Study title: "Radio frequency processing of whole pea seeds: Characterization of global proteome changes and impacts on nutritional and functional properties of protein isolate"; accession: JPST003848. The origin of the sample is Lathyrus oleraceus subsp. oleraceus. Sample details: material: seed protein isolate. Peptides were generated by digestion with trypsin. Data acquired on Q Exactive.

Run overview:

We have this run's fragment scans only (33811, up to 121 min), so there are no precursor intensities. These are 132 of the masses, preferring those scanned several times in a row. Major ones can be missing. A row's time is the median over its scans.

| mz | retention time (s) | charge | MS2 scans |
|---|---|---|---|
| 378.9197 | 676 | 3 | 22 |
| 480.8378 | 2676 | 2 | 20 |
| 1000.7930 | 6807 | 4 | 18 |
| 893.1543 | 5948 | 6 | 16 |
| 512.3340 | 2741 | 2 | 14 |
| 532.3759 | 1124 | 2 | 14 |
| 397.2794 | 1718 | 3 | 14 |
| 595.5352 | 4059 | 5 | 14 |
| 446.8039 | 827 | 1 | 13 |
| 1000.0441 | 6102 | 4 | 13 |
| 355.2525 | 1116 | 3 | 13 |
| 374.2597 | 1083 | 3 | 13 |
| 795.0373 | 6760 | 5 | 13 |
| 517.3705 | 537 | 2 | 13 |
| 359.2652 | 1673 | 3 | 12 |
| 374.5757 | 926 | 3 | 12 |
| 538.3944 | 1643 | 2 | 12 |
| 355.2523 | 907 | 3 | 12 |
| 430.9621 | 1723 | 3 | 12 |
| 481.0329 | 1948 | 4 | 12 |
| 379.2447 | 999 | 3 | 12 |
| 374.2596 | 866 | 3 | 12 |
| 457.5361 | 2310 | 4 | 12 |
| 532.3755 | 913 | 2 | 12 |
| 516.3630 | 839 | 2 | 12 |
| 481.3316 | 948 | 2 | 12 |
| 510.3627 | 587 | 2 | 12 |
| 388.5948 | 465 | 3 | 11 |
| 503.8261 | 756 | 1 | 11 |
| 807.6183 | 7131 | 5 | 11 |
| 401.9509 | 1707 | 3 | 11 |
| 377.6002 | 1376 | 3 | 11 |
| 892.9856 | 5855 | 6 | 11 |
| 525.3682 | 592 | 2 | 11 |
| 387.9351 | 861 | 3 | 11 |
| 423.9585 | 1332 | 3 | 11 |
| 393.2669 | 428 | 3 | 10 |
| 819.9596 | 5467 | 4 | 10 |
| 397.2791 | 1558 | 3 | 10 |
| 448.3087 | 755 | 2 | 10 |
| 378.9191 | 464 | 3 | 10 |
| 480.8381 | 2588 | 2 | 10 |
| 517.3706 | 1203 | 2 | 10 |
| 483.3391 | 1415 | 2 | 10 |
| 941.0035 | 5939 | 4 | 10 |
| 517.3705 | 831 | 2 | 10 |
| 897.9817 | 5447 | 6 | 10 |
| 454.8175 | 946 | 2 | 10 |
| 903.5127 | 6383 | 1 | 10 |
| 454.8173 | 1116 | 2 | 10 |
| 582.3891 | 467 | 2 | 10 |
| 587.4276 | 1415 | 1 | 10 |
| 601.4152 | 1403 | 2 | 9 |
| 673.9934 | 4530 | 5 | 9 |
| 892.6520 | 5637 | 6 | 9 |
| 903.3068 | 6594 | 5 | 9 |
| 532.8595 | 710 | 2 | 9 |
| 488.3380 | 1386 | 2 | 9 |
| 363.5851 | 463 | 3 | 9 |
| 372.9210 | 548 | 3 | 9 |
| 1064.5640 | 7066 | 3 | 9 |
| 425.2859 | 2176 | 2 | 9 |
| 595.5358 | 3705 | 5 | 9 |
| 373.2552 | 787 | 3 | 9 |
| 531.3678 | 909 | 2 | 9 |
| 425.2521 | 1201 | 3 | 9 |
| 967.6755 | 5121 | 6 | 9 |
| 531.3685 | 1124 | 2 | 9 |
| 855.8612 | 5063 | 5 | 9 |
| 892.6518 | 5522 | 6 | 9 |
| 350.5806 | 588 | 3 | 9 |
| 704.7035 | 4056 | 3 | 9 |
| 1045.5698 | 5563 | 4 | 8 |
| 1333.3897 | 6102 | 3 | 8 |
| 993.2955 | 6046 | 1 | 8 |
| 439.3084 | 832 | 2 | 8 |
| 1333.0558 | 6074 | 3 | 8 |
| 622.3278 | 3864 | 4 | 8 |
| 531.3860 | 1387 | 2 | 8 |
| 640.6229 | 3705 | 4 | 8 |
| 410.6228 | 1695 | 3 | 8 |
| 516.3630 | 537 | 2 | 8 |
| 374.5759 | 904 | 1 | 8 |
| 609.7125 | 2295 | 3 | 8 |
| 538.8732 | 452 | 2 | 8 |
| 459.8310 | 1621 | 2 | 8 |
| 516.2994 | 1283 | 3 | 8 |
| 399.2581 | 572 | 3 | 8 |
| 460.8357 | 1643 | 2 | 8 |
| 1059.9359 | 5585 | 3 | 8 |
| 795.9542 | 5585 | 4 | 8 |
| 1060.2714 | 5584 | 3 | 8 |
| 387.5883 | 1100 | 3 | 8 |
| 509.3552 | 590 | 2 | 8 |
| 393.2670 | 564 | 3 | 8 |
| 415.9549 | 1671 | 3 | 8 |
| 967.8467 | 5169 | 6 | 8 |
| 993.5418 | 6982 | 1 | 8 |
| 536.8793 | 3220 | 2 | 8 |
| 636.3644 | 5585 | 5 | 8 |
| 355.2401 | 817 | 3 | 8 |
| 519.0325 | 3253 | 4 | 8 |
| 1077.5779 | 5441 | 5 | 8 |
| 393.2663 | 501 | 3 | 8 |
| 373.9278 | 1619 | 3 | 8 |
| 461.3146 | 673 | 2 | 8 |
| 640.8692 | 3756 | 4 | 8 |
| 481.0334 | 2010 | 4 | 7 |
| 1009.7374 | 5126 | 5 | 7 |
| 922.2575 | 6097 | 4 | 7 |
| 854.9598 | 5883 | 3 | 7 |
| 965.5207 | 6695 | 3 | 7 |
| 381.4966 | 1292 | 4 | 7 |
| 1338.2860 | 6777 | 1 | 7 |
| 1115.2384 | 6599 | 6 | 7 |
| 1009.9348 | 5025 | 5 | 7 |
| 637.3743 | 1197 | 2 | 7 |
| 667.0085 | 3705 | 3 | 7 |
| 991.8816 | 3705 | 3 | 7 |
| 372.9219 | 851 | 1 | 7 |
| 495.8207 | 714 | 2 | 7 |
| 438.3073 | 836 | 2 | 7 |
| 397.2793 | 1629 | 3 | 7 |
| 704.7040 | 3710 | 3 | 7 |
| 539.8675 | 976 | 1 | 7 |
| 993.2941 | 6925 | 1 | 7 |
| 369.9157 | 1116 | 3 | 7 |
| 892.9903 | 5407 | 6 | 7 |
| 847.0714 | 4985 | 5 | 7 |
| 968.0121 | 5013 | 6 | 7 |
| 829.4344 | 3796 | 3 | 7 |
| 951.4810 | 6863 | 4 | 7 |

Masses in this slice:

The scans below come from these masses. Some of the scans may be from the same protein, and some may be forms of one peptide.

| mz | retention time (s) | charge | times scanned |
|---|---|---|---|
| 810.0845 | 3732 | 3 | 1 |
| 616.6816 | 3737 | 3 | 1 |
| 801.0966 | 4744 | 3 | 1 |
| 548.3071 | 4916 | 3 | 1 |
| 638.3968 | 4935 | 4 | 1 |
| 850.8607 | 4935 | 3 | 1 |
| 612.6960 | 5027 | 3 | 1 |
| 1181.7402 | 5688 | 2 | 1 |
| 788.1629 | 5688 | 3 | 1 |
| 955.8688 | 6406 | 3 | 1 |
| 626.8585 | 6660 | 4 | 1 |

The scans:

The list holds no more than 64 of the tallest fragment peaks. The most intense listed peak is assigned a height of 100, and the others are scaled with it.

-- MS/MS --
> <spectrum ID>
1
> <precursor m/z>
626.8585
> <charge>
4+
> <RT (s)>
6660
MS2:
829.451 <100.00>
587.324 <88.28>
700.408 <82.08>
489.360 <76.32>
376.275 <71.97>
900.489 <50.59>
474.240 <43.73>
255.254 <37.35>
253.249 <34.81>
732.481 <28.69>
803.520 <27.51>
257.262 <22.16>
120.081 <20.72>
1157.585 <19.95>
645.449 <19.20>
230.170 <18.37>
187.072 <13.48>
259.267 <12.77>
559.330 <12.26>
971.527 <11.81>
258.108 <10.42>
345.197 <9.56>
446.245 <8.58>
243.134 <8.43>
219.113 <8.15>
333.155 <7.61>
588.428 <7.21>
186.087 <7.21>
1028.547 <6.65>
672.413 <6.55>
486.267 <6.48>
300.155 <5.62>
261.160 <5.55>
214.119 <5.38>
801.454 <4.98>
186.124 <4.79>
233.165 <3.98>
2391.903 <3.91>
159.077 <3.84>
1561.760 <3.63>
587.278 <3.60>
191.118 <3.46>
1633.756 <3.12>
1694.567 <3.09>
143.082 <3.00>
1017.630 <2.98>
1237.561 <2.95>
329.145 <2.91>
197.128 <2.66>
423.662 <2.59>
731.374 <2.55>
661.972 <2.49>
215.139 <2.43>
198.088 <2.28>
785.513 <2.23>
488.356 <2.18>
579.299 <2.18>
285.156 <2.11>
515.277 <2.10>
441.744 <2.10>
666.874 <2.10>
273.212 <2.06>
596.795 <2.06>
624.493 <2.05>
Ions assigned: 376.275 y1 +K(tmt); 489.360 y2 +L; 588.428 y3 +V; 645.449 y4 +G; 732.481 y5 +S; 803.520 y6 +A; 345.197 b1 +(tmt)-D; 474.240 b2 +E; 587.324 b3 +L; 700.408 b4 +L; 829.451 b5 +E; 900.489 b6 +A; 971.527 b7 +A; 1028.547 b8 +G; 1157.585 b9 +E; 785.513 y6-H2O; 446.245 a2; 559.330 a3; 672.413 a4; 801.454 a5; 143.082 internal AA; 159.077 internal AS; 186.087 internal AN; 186.124 internal NV-CO; 187.072 internal GE; 191.118 internal FA-CO; 214.119 internal NV; 215.139 internal EL-CO; 219.113 internal FA; 233.165 internal LF-CO; 243.134 internal EL; 258.108 internal AGE; 261.160 internal LF; 285.156 internal ANV; 300.155 internal GEL; 329.145 internal EAAG; 333.155 internal FAN; 120.081 immonium F; 230.170 whole tag
Candidate: (tmt)-DELLEAAGELFANVASGVLK(tmt) (99%)
From: Probable quinone oxidoreductase (KIW84_076259, A0A9D4VXP2)

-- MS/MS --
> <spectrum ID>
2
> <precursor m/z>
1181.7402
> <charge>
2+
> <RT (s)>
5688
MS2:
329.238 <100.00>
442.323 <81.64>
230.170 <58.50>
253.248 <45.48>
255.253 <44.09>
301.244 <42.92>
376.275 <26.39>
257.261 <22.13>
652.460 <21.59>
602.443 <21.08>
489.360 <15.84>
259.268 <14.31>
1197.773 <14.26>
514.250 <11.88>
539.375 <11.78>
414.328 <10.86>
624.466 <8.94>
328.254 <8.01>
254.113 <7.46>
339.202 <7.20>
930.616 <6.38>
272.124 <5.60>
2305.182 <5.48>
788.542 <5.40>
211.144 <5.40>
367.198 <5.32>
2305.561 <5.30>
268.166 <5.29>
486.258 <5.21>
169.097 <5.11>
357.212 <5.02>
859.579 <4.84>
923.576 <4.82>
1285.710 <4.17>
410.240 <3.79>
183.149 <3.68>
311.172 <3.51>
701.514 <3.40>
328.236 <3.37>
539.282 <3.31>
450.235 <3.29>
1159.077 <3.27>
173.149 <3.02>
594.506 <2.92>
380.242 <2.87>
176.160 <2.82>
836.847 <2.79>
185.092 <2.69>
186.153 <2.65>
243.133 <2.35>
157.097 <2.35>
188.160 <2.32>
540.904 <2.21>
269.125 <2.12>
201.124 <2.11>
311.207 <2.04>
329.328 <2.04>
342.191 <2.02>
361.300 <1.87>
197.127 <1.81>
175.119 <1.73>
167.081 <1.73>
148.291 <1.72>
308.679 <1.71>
Ions assigned: 376.275 y1 +K(tmt); 489.360 y2 +L; 602.443 y3 +L; 701.514 y4 +V; 788.542 y5 +S; 859.579 y6 +A; 930.616 y7 +A; 1197.773 y10 +PAV; 329.238 b1 +(tmt)-V; 442.323 b2 +I; 539.375 b3 +P; 652.460 b4 +I; 923.576 b7 +PSS; 301.244 a1; 414.328 a2; 624.466 a4; 157.097 internal PS-CO; 167.081 internal PS-H2O; 169.097 internal PA; 183.149 internal IP-CO; 185.092 internal PS; 201.124 internal SI; 211.144 internal IP; 243.133 internal IE; 254.113 internal PSS-H2O; 268.166 internal PAV; 272.124 internal PSS; 339.202 internal PAVA; 410.240 internal PAVAA; 514.250 internal PSSIE; 230.170 whole tag
Candidate: (tmt)-VIPIPSSIEPAVAASVLLK(tmt) (99%)
From: Probable quinone oxidoreductase (KIW84_076259, A0A9D4VXP2)

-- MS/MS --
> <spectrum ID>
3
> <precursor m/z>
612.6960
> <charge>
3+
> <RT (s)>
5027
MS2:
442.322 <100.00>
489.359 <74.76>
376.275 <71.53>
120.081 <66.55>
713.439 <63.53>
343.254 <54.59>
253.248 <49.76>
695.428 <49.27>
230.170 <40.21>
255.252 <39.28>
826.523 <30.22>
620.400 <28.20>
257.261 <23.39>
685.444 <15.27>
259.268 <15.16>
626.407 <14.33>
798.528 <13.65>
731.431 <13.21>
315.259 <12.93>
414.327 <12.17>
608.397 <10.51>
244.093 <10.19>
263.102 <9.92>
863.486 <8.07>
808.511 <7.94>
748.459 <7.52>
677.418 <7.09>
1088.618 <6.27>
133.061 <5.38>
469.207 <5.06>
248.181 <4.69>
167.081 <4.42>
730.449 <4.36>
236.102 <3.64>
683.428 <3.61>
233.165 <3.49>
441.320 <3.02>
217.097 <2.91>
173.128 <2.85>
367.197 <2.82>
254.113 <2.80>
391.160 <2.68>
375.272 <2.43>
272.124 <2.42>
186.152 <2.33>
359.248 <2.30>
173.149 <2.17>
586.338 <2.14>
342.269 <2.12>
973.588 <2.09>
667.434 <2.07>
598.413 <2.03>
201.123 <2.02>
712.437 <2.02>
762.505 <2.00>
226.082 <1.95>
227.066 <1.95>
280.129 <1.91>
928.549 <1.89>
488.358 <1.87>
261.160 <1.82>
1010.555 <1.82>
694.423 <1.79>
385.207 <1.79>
Ions assigned: 376.275 y1 +K(tmt); 489.359 y2 +L; 620.400 y3 +M; 748.459 y4 +Q; 863.486 y5 +D; 1010.555 y6 +F; 343.254 b1 +(tmt)-L; 442.322 b2 +V; 626.407 b4 +PS; 713.439 b5 +S; 826.523 b6 +L; 973.588 b7 +F; 1088.618 b8 +D; 359.248 y1-NH3; 730.449 y4-H2O; 731.431 y4-NH3; 608.397 b4-H2O; 695.428 b5-H2O; 808.511 b6-H2O; 315.259 a1; 414.327 a2; 598.413 a4; 685.444 a5; 798.528 a6; 173.128 internal SL-CO; 201.123 internal SL; 233.165 internal LF-CO; 244.093 internal DQ; 254.113 internal PSS-H2O; 261.160 internal LF; 263.102 internal FD; 272.124 internal PSS; 385.207 internal PSSL; 391.160 internal FDQ; 120.081 immonium F; 230.170 whole tag
Candidate: (tmt)-LVPSSLFDQMLK(tmt) (99%)
From: Endochitinase (P36907)

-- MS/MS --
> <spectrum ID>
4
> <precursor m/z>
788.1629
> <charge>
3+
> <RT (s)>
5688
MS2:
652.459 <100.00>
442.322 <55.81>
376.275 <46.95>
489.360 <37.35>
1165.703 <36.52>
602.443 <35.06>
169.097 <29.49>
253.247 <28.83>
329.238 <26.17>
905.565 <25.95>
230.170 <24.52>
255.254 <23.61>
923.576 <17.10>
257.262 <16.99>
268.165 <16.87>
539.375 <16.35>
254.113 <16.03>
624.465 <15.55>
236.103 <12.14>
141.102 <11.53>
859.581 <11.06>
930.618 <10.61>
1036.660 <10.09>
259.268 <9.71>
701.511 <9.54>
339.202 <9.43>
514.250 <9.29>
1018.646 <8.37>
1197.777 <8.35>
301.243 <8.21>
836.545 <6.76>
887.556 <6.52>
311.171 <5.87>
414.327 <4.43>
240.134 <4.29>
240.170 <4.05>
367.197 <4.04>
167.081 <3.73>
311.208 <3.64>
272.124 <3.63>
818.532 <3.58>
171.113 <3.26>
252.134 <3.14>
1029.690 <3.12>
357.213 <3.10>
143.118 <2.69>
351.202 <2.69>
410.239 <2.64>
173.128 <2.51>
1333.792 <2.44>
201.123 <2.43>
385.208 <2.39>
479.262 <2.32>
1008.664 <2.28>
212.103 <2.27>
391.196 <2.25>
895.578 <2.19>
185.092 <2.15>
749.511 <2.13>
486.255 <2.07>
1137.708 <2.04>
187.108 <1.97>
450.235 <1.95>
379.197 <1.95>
Same neutral mass as scan 2, in a different charge state and at about the same time. Recurring here: scan 2's b7, y1, y2, y3, y4, y6, y7 and y10.
Ions assigned: 376.275 y1 +K(tmt); 489.360 y2 +L; 602.443 y3 +L; 701.511 y4 +V; 859.581 y6 +AS; 930.618 y7 +A; 1029.690 y8 +V; 1197.777 y10 +PA; 329.238 b1 +(tmt)-V; 442.322 b2 +I; 539.375 b3 +P; 652.459 b4 +I; 749.511 b5 +P; 836.545 b6 +S; 923.576 b7 +S; 1036.660 b8 +I; 1165.703 b9 +E; 1333.792 b11 +PA; 818.532 b6-H2O; 905.565 b7-H2O; 1018.646 b8-H2O; 301.243 a1; 414.327 a2; 624.465 a4; 895.578 a7; 1008.664 a8; 1137.708 a9; 141.102 internal PA-CO; 143.118 internal AV-CO; 167.081 internal PS-H2O; 169.097 internal PA; 171.113 internal AV; 173.128 internal SI-CO; 185.092 internal PS; 187.108 internal SV; 201.123 internal SI; 254.113 internal PSS-H2O; 268.165 internal PAV; 272.124 internal PSS; 339.202 internal PAVA; 385.208 internal IPSS; 410.239 internal PAVAA; 514.250 internal PSSIE; 230.170 whole tag
Candidate: (tmt)-VIPIPSSIEPAVAASVLLK(tmt) (99%)
From: Probable quinone oxidoreductase (KIW84_076259, A0A9D4VXP2)

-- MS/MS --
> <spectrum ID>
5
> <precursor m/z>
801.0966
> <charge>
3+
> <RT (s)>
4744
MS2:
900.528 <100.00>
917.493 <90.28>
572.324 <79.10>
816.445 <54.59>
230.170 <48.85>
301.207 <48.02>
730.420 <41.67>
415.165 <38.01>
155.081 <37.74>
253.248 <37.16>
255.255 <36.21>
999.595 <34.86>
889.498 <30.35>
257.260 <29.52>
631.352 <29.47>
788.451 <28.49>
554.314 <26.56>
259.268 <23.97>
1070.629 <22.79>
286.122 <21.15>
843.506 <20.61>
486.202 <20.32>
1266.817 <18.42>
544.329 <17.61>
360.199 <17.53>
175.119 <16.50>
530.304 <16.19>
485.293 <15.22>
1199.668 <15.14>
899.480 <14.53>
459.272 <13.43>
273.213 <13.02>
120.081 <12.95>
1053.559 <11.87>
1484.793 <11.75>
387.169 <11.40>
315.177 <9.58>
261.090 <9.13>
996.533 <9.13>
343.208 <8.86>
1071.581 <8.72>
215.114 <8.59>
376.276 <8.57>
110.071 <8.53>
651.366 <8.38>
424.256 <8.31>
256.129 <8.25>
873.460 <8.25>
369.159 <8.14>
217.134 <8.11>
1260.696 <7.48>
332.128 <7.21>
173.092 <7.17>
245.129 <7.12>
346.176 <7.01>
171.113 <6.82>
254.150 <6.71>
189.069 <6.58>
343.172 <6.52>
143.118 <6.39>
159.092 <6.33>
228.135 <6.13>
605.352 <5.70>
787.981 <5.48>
Ions assigned: 175.119 y1 +R; 360.199 y4 +GAG; 459.272 y5 +V; 530.304 y6 +A; 631.352 y7 +T; 730.420 y8 +V; 843.506 y9 +I; 900.528 y10 +G; 999.595 y11 +V; 1070.629 y12 +A; 1199.668 y13 +E; 1484.793 y16 +PGM; 301.207 b1 +(tmt)-A; 485.293 b3 +PS; 572.324 b4 +S; 816.445 b6 +PF; 917.493 b7 +T; 215.114 y2-NH3; 343.172 y4-NH3; 554.314 b4-H2O; 651.366 b5-H2O; 899.480 b7-H2O; 996.533 b8-H2O; 1053.559 b9-H2O; 273.213 a1; 544.329 a4; 788.451 a6; 889.498 a7; 143.118 internal AV-CO; 155.081 internal PG; 171.113 internal AV; 173.092 internal TA; 189.069 internal GM; 217.134 internal PF-CO; 228.135 internal AVG; 245.129 internal PF; 256.129 internal TPG; 261.090 internal ME; 286.122 internal PGM; 332.128 internal MEA; 346.176 internal PFT; 387.169 internal TPGM; 415.165 internal PGME; 486.202 internal PGMEA; 120.081 immonium F; 230.170 whole tag
Candidate: (tmt)-APSSPFTPGMEAVGIVTAVGAGR (99%)
From: Probable quinone oxidoreductase (KIW84_076259, A0A9D4VXP2)

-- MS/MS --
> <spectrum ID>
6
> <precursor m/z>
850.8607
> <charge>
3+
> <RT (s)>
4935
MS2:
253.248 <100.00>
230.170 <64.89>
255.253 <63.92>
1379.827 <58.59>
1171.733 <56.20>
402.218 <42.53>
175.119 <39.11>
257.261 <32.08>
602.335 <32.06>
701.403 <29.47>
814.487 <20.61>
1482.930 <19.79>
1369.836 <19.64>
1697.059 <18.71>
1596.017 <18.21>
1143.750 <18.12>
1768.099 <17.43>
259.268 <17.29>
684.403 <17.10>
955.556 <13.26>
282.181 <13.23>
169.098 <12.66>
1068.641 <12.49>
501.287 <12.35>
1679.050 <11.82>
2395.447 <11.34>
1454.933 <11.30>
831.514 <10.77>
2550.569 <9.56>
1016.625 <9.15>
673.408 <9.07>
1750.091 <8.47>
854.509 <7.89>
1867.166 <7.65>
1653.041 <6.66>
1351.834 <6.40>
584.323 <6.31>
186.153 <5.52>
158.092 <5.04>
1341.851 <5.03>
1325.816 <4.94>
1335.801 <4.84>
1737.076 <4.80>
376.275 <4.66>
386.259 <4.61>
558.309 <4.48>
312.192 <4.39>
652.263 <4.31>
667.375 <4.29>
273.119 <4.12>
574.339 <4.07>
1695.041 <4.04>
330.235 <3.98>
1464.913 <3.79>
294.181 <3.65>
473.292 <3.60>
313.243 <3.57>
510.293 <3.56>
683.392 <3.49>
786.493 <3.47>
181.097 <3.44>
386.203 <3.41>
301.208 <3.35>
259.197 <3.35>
Ions assigned: 175.119 y1 +R; 294.181 y5(2+); 684.403 y6 +P; 854.509 y8 +AV; 955.556 y9 +T; 1068.641 y10 +L; 1379.827 y13 +PTL; 1737.076 y14 +K(tmt); 402.218 b2 +(tmt)-GD; 501.287 b3 +V; 602.335 b4 +T; 701.403 b5 +V; 814.487 b6 +L; 1369.836 b9 +K(tmt)PT; 1482.930 b10 +L; 1596.017 b11 +L; 1697.059 b12 +T; 1768.099 b13 +A; 1867.166 b14 +V; 158.092 y1-NH3; 273.119 y2-NH3; 386.203 y3-NH3; 667.375 y6-NH3; 584.323 b4-H2O; 683.392 b5-H2O; 1351.834 b9-H2O; 1464.913 b10-H2O; 1679.050 b12-H2O; 1750.091 b13-H2O; 259.197 a1; 473.292 a3; 574.339 a4; 673.408 a5; 786.493 a6; 1341.851 a9; 1454.933 a10; 2550.569 p; 169.098 internal PA; 282.181 internal PAI; 312.192 internal PTL; 510.293 internal PAIID; 230.170 whole tag
Candidate: (tmt)-GDVTVLK(tmt)PTLLTAVPAIIDR (99%)
From: Long chain acyl-CoA synthetase 8 (KIW84_053074, A0A9D4WRR2)

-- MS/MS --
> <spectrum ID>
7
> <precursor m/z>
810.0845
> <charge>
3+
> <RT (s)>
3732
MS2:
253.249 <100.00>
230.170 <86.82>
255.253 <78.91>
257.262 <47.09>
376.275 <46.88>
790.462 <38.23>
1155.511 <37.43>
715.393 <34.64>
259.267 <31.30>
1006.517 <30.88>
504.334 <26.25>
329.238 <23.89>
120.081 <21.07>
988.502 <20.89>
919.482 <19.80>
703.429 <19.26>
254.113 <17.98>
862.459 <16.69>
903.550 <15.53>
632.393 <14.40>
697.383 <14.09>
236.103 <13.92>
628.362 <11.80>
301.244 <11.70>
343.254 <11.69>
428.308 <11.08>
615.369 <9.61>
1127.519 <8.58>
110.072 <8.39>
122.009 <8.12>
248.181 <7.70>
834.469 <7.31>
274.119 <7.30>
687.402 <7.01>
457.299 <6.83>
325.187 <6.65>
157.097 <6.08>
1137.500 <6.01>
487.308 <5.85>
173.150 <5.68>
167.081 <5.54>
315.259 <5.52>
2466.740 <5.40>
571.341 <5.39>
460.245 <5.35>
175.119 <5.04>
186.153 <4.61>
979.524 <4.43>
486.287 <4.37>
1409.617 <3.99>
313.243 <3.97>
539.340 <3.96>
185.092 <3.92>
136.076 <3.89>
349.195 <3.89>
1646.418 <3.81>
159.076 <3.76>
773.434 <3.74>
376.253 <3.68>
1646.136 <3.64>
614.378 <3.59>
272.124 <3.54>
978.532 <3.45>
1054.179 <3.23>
Ions assigned: 376.275 y1 +K[+229.1629]; 504.334 y2 +Q; 632.393 y3 +Q; 703.429 y4 +A; 790.462 y5 +S; 903.550 y6 +I; 343.254 b1 +[+229.1629]-I; 457.299 b2 +N; 571.341 b3 +N; 628.362 b4 +G; 715.393 b5 +S; 862.459 b6 +F; 919.482 b7 +G; 1006.517 b8 +S; 1155.511 b9 +C[+45.9877]; 487.308 y2-NH3; 614.378 y3-H2O; 615.369 y3-NH3; 773.434 y5-NH3; 697.383 b5-H2O; 988.502 b8-H2O; 1137.500 b9-H2O; 315.259 a1; 687.402 a5; 834.469 a6; 1127.519 a9; 157.097 internal PS-CO; 159.076 internal SA; 167.081 internal PS-H2O; 185.092 internal PS; 254.113 internal PSS-H2O; 272.124 internal PSS; 120.081 immonium F; 230.170 whole tag
Candidate: [+229.1629]-INNGSFGSC[+45.9877]PSSVISAQQK[+229.1629] (90%)
From: L-cysteine desulfhydrase (KIW84_030719, A0A9D4XTW1)

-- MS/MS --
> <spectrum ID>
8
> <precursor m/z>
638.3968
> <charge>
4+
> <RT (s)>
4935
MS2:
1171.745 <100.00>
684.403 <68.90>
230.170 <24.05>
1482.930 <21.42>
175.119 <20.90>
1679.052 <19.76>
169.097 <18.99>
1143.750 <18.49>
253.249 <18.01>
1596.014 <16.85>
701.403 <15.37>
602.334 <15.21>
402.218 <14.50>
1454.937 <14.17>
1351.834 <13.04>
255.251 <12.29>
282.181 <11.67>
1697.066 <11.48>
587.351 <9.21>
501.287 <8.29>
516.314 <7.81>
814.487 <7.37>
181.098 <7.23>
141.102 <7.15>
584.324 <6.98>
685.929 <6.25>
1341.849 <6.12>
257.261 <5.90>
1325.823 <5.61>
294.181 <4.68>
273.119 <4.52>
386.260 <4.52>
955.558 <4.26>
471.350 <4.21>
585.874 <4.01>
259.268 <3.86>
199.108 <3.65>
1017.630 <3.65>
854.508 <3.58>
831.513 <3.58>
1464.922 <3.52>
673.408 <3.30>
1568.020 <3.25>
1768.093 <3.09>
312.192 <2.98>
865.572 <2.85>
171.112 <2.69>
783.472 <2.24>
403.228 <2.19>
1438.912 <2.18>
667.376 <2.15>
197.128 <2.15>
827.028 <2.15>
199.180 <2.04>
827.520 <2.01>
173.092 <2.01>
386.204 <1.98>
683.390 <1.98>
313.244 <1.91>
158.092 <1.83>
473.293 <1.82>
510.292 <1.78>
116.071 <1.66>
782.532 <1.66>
The same neutral mass as scan 6, in a different charge state and at about the same time. Recurring here: that scan's b11, b12, b13, y1, y5(2+), y6, y8 and y9.
Ions assigned: 175.119 y1 +R; 403.228 y3 +ID; 516.314 y4 +I; 587.351 y5 +A; 294.181 y5(2+); 684.403 y6 +P; 783.472 y7 +V; 854.508 y8 +A; 955.558 y9 +T; 402.218 b2 +(tmt)-GD; 501.287 b3 +V; 602.334 b4 +T; 701.403 b5 +V; 814.487 b6 +L; 1171.745 b7 +K(tmt); 1482.930 b10 +PTL; 1596.014 b11 +L; 1697.066 b12 +T; 1768.093 b13 +A; 158.092 y1-NH3; 273.119 y2-NH3; 386.204 y3-NH3; 667.376 y6-NH3; 584.324 b4-H2O; 683.390 b5-H2O; 1351.834 b9-H2O; 1464.922 b10-H2O; 1679.052 b12-H2O; 473.293 a3; 673.408 a5; 1143.750 a7; 1454.937 a10; 1568.020 a11; 141.102 internal PA-CO; 169.097 internal PA; 171.112 internal AV; 173.092 internal TA; 181.098 internal PT-H2O; 197.128 internal VP; 199.108 internal PT; 282.181 internal PAI; 312.192 internal PTL; 471.350 internal LK(tmt); 510.292 internal PAIID; 230.170 whole tag
Candidate: (tmt)-GDVTVLK(tmt)PTLLTAVPAIIDR (99%)
From: Long chain acyl-CoA synthetase 8 (KIW84_053074, A0A9D4WRR2)

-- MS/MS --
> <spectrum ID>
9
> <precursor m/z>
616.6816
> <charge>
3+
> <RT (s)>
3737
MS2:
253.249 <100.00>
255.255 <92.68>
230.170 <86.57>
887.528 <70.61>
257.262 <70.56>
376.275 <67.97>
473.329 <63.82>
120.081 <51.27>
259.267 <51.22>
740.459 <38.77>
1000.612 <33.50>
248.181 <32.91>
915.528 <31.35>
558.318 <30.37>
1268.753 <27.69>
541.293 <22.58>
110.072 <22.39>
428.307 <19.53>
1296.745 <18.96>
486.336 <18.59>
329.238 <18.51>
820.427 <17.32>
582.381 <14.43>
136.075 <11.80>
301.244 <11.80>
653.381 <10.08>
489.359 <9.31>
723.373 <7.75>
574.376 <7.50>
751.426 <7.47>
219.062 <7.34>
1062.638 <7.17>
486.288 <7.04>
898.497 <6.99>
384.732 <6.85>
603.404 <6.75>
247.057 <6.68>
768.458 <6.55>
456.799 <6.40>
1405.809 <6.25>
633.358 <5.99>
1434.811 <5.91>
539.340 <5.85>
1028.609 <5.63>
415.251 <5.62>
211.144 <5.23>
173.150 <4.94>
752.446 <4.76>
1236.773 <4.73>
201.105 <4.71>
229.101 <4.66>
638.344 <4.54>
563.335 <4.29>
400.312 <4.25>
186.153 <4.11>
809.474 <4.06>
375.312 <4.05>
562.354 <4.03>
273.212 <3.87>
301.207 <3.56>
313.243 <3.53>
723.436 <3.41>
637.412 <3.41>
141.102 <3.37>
Ions assigned: 376.275 y1 +K[+229.1629]; 473.329 y2 +P; 574.376 y3 +T; 723.373 y4 +C[+45.9877]; 820.427 y5 +P; 558.318 b3 +[+229.1629]-GRD; 768.458 b5 +PL; 384.732 b5(2+); 915.528 b6 +F; 1028.609 b7 +L; 563.335 b8(2+) +P; 541.293 b3-NH3; 638.344 b4-NH3; 751.426 b5-NH3; 898.497 b6-NH3; 740.459 a5; 887.528 a6; 1000.612 a7; 120.081 immonium F; 230.170 whole tag
Candidate: [+229.1629]-GRDPLFLPC[+45.9877]TPK[+229.1629] (90%)
From: 5,10-methylenetetrahydrofolate dehydrogenase-5,10-methenyltetrahydrofolate cyclohydrolase (Q9ZTV0)

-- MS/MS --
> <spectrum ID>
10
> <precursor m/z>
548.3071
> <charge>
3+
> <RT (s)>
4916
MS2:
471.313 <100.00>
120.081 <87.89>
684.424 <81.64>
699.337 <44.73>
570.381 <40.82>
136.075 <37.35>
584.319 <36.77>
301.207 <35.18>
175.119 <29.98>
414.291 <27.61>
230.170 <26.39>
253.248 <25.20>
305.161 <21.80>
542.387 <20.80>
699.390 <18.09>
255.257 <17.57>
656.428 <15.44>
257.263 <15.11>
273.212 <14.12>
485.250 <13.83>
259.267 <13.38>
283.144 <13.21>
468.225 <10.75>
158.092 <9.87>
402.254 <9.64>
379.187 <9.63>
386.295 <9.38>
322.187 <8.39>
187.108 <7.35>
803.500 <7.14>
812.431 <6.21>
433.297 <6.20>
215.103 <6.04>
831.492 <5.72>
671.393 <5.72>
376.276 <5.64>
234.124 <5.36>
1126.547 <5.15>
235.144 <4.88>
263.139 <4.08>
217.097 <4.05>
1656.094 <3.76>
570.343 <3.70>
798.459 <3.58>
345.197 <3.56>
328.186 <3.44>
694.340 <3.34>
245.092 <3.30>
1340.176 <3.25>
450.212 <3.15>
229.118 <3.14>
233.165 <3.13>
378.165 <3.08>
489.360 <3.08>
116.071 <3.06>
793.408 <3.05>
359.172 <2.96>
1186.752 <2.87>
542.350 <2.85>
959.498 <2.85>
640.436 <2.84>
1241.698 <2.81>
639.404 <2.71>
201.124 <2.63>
Ions assigned: 175.119 y1 +R; 322.187 y2 +F; 485.250 y3 +Y; 584.319 y4 +V; 812.431 y6 +ID; 959.498 y7 +F; 301.207 b1 +(tmt)-A; 414.291 b2 +I; 471.313 b3 +G; 570.381 b4 +V; 684.424 b5 +N; 831.492 b6 +F; 158.092 y1-NH3; 305.161 y2-NH3; 468.225 y3-NH3; 273.212 a1; 386.295 a2; 542.387 a4; 656.428 a5; 803.500 a6; 187.108 internal DV-CO; 201.124 internal ID-CO; 215.103 internal DV; 229.118 internal ID; 235.144 internal VY-CO; 263.139 internal VY; 328.186 internal IDV; 378.165 internal DVY; 120.081 immonium F; 136.075 immonium Y; 230.170 whole tag
Candidate: (tmt)-AIGVNFIDVYFR (90%)
From: Probable quinone oxidoreductase (KIW84_076259, A0A9D4VXP2)

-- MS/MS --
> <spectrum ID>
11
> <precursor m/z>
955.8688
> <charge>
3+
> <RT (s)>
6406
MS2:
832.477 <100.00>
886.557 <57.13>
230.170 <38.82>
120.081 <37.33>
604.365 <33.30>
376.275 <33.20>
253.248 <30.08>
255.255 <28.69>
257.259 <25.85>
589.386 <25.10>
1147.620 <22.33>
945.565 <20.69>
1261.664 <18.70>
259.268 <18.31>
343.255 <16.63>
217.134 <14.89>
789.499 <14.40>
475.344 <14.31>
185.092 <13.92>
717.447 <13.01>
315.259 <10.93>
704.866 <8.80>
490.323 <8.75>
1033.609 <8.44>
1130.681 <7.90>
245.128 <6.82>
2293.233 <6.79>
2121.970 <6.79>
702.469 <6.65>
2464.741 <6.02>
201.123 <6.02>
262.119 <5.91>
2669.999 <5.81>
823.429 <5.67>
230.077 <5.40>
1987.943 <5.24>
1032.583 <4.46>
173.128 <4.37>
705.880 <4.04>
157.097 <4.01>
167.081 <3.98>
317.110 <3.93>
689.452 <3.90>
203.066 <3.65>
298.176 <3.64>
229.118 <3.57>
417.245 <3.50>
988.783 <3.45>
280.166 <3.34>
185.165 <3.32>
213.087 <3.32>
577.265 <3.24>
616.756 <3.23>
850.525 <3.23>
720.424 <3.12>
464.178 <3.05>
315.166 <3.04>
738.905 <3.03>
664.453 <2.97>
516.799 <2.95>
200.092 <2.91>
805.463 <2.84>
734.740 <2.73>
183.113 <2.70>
Ions assigned: 376.275 y1 +K(tmt); 475.344 y2 +V; 589.386 y3 +N; 702.469 y4 +L; 789.499 y5 +S; 886.557 y6 +P; 1130.681 y8 +PF; 343.255 b1 +(tmt)-I; 490.323 b2 +F; 604.365 b3 +N; 717.447 b4 +L; 832.477 b5 +D; 945.565 b6 +L; 1032.583 b7 +S; 1147.620 b8 +D; 1261.664 b9 +N; 720.424 y11-H2O(2+); 315.259 a1; 689.452 a4; 157.097 internal PS-CO; 167.081 internal PS-H2O; 173.128 internal LS-CO; 183.113 internal LS-H2O; 185.092 internal PS; 201.123 internal LS; 203.066 internal SD; 213.087 internal DP; 217.134 internal PF-CO; 229.118 internal LD; 230.077 internal DN; 245.128 internal PF; 262.119 internal FN; 280.166 internal PSL-H2O; 298.176 internal PSL; 315.166 internal SLN; 317.110 internal SDN; 464.178 internal SDNF; 120.081 immonium F; 230.170 whole tag
Candidate: (tmt)-IFNLDLSDNFLVDPFPSLNVK(tmt) (99%)
From: Leucine-rich repeat-containing N-terminal plant-type domain-containing protein (KIW84_056461, A0A9D5AJQ2)

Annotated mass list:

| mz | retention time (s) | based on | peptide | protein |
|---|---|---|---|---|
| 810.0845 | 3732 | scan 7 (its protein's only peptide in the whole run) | [+229.1629]-INNGSFGSC[+45.9877]PSSVISAQQK[+229.1629] | L-cysteine desulfhydrase (A0A9D4XTW1) (rests on one peptide) |
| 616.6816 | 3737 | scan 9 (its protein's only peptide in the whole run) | [+229.1629]-GRDPLFLPC[+45.9877]TPK[+229.1629] | 5,10-methylenetetrahydrofolate dehydrogenase-5,10-methenyltetrahydrofolate cyclohydrolase (Q9ZTV0) (rests on one peptide) |
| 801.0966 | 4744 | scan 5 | (tmt)-APSSPFTPGMEAVGIVTAVGAGR | Probable quinone oxidoreductase (A0A9D4VXP2) |
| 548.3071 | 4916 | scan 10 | (tmt)-AIGVNFIDVYFR | Probable quinone oxidoreductase (A0A9D4VXP2) |
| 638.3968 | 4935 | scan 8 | (tmt)-GDVTVLK(tmt)PTLLTAVPAIIDR | Long chain acyl-CoA synthetase 8 (A0A9D4WRR2) |
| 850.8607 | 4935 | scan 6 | (tmt)-GDVTVLK(tmt)PTLLTAVPAIIDR | Long chain acyl-CoA synthetase 8 (A0A9D4WRR2) |
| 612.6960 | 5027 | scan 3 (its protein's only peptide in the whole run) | (tmt)-LVPSSLFDQMLK(tmt) | Endochitinase (P36907) (rests on one peptide) |
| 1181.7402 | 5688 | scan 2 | (tmt)-VIPIPSSIEPAVAASVLLK(tmt) | Probable quinone oxidoreductase (A0A9D4VXP2) |
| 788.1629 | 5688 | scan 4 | (tmt)-VIPIPSSIEPAVAASVLLK(tmt) | Probable quinone oxidoreductase (A0A9D4VXP2) |
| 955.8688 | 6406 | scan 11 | (tmt)-IFNLDLSDNFLVDPFPSLNVK(tmt) | Leucine-rich repeat-containing N-terminal plant-type domain-containing protein (A0A9D5AJQ2) |
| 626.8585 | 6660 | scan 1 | (tmt)-DELLEAAGELFANVASGVLK(tmt) | Probable quinone oxidoreductase (A0A9D4VXP2) |

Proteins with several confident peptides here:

- Scans 1, 2, 4, 5 and 10: 4 peptides of Probable quinone oxidoreductase (KIW84_076259, A0A9D4VXP2). These scans cover residues 87-98, 104-126, 156-174 and 323-342 of its 374 residues.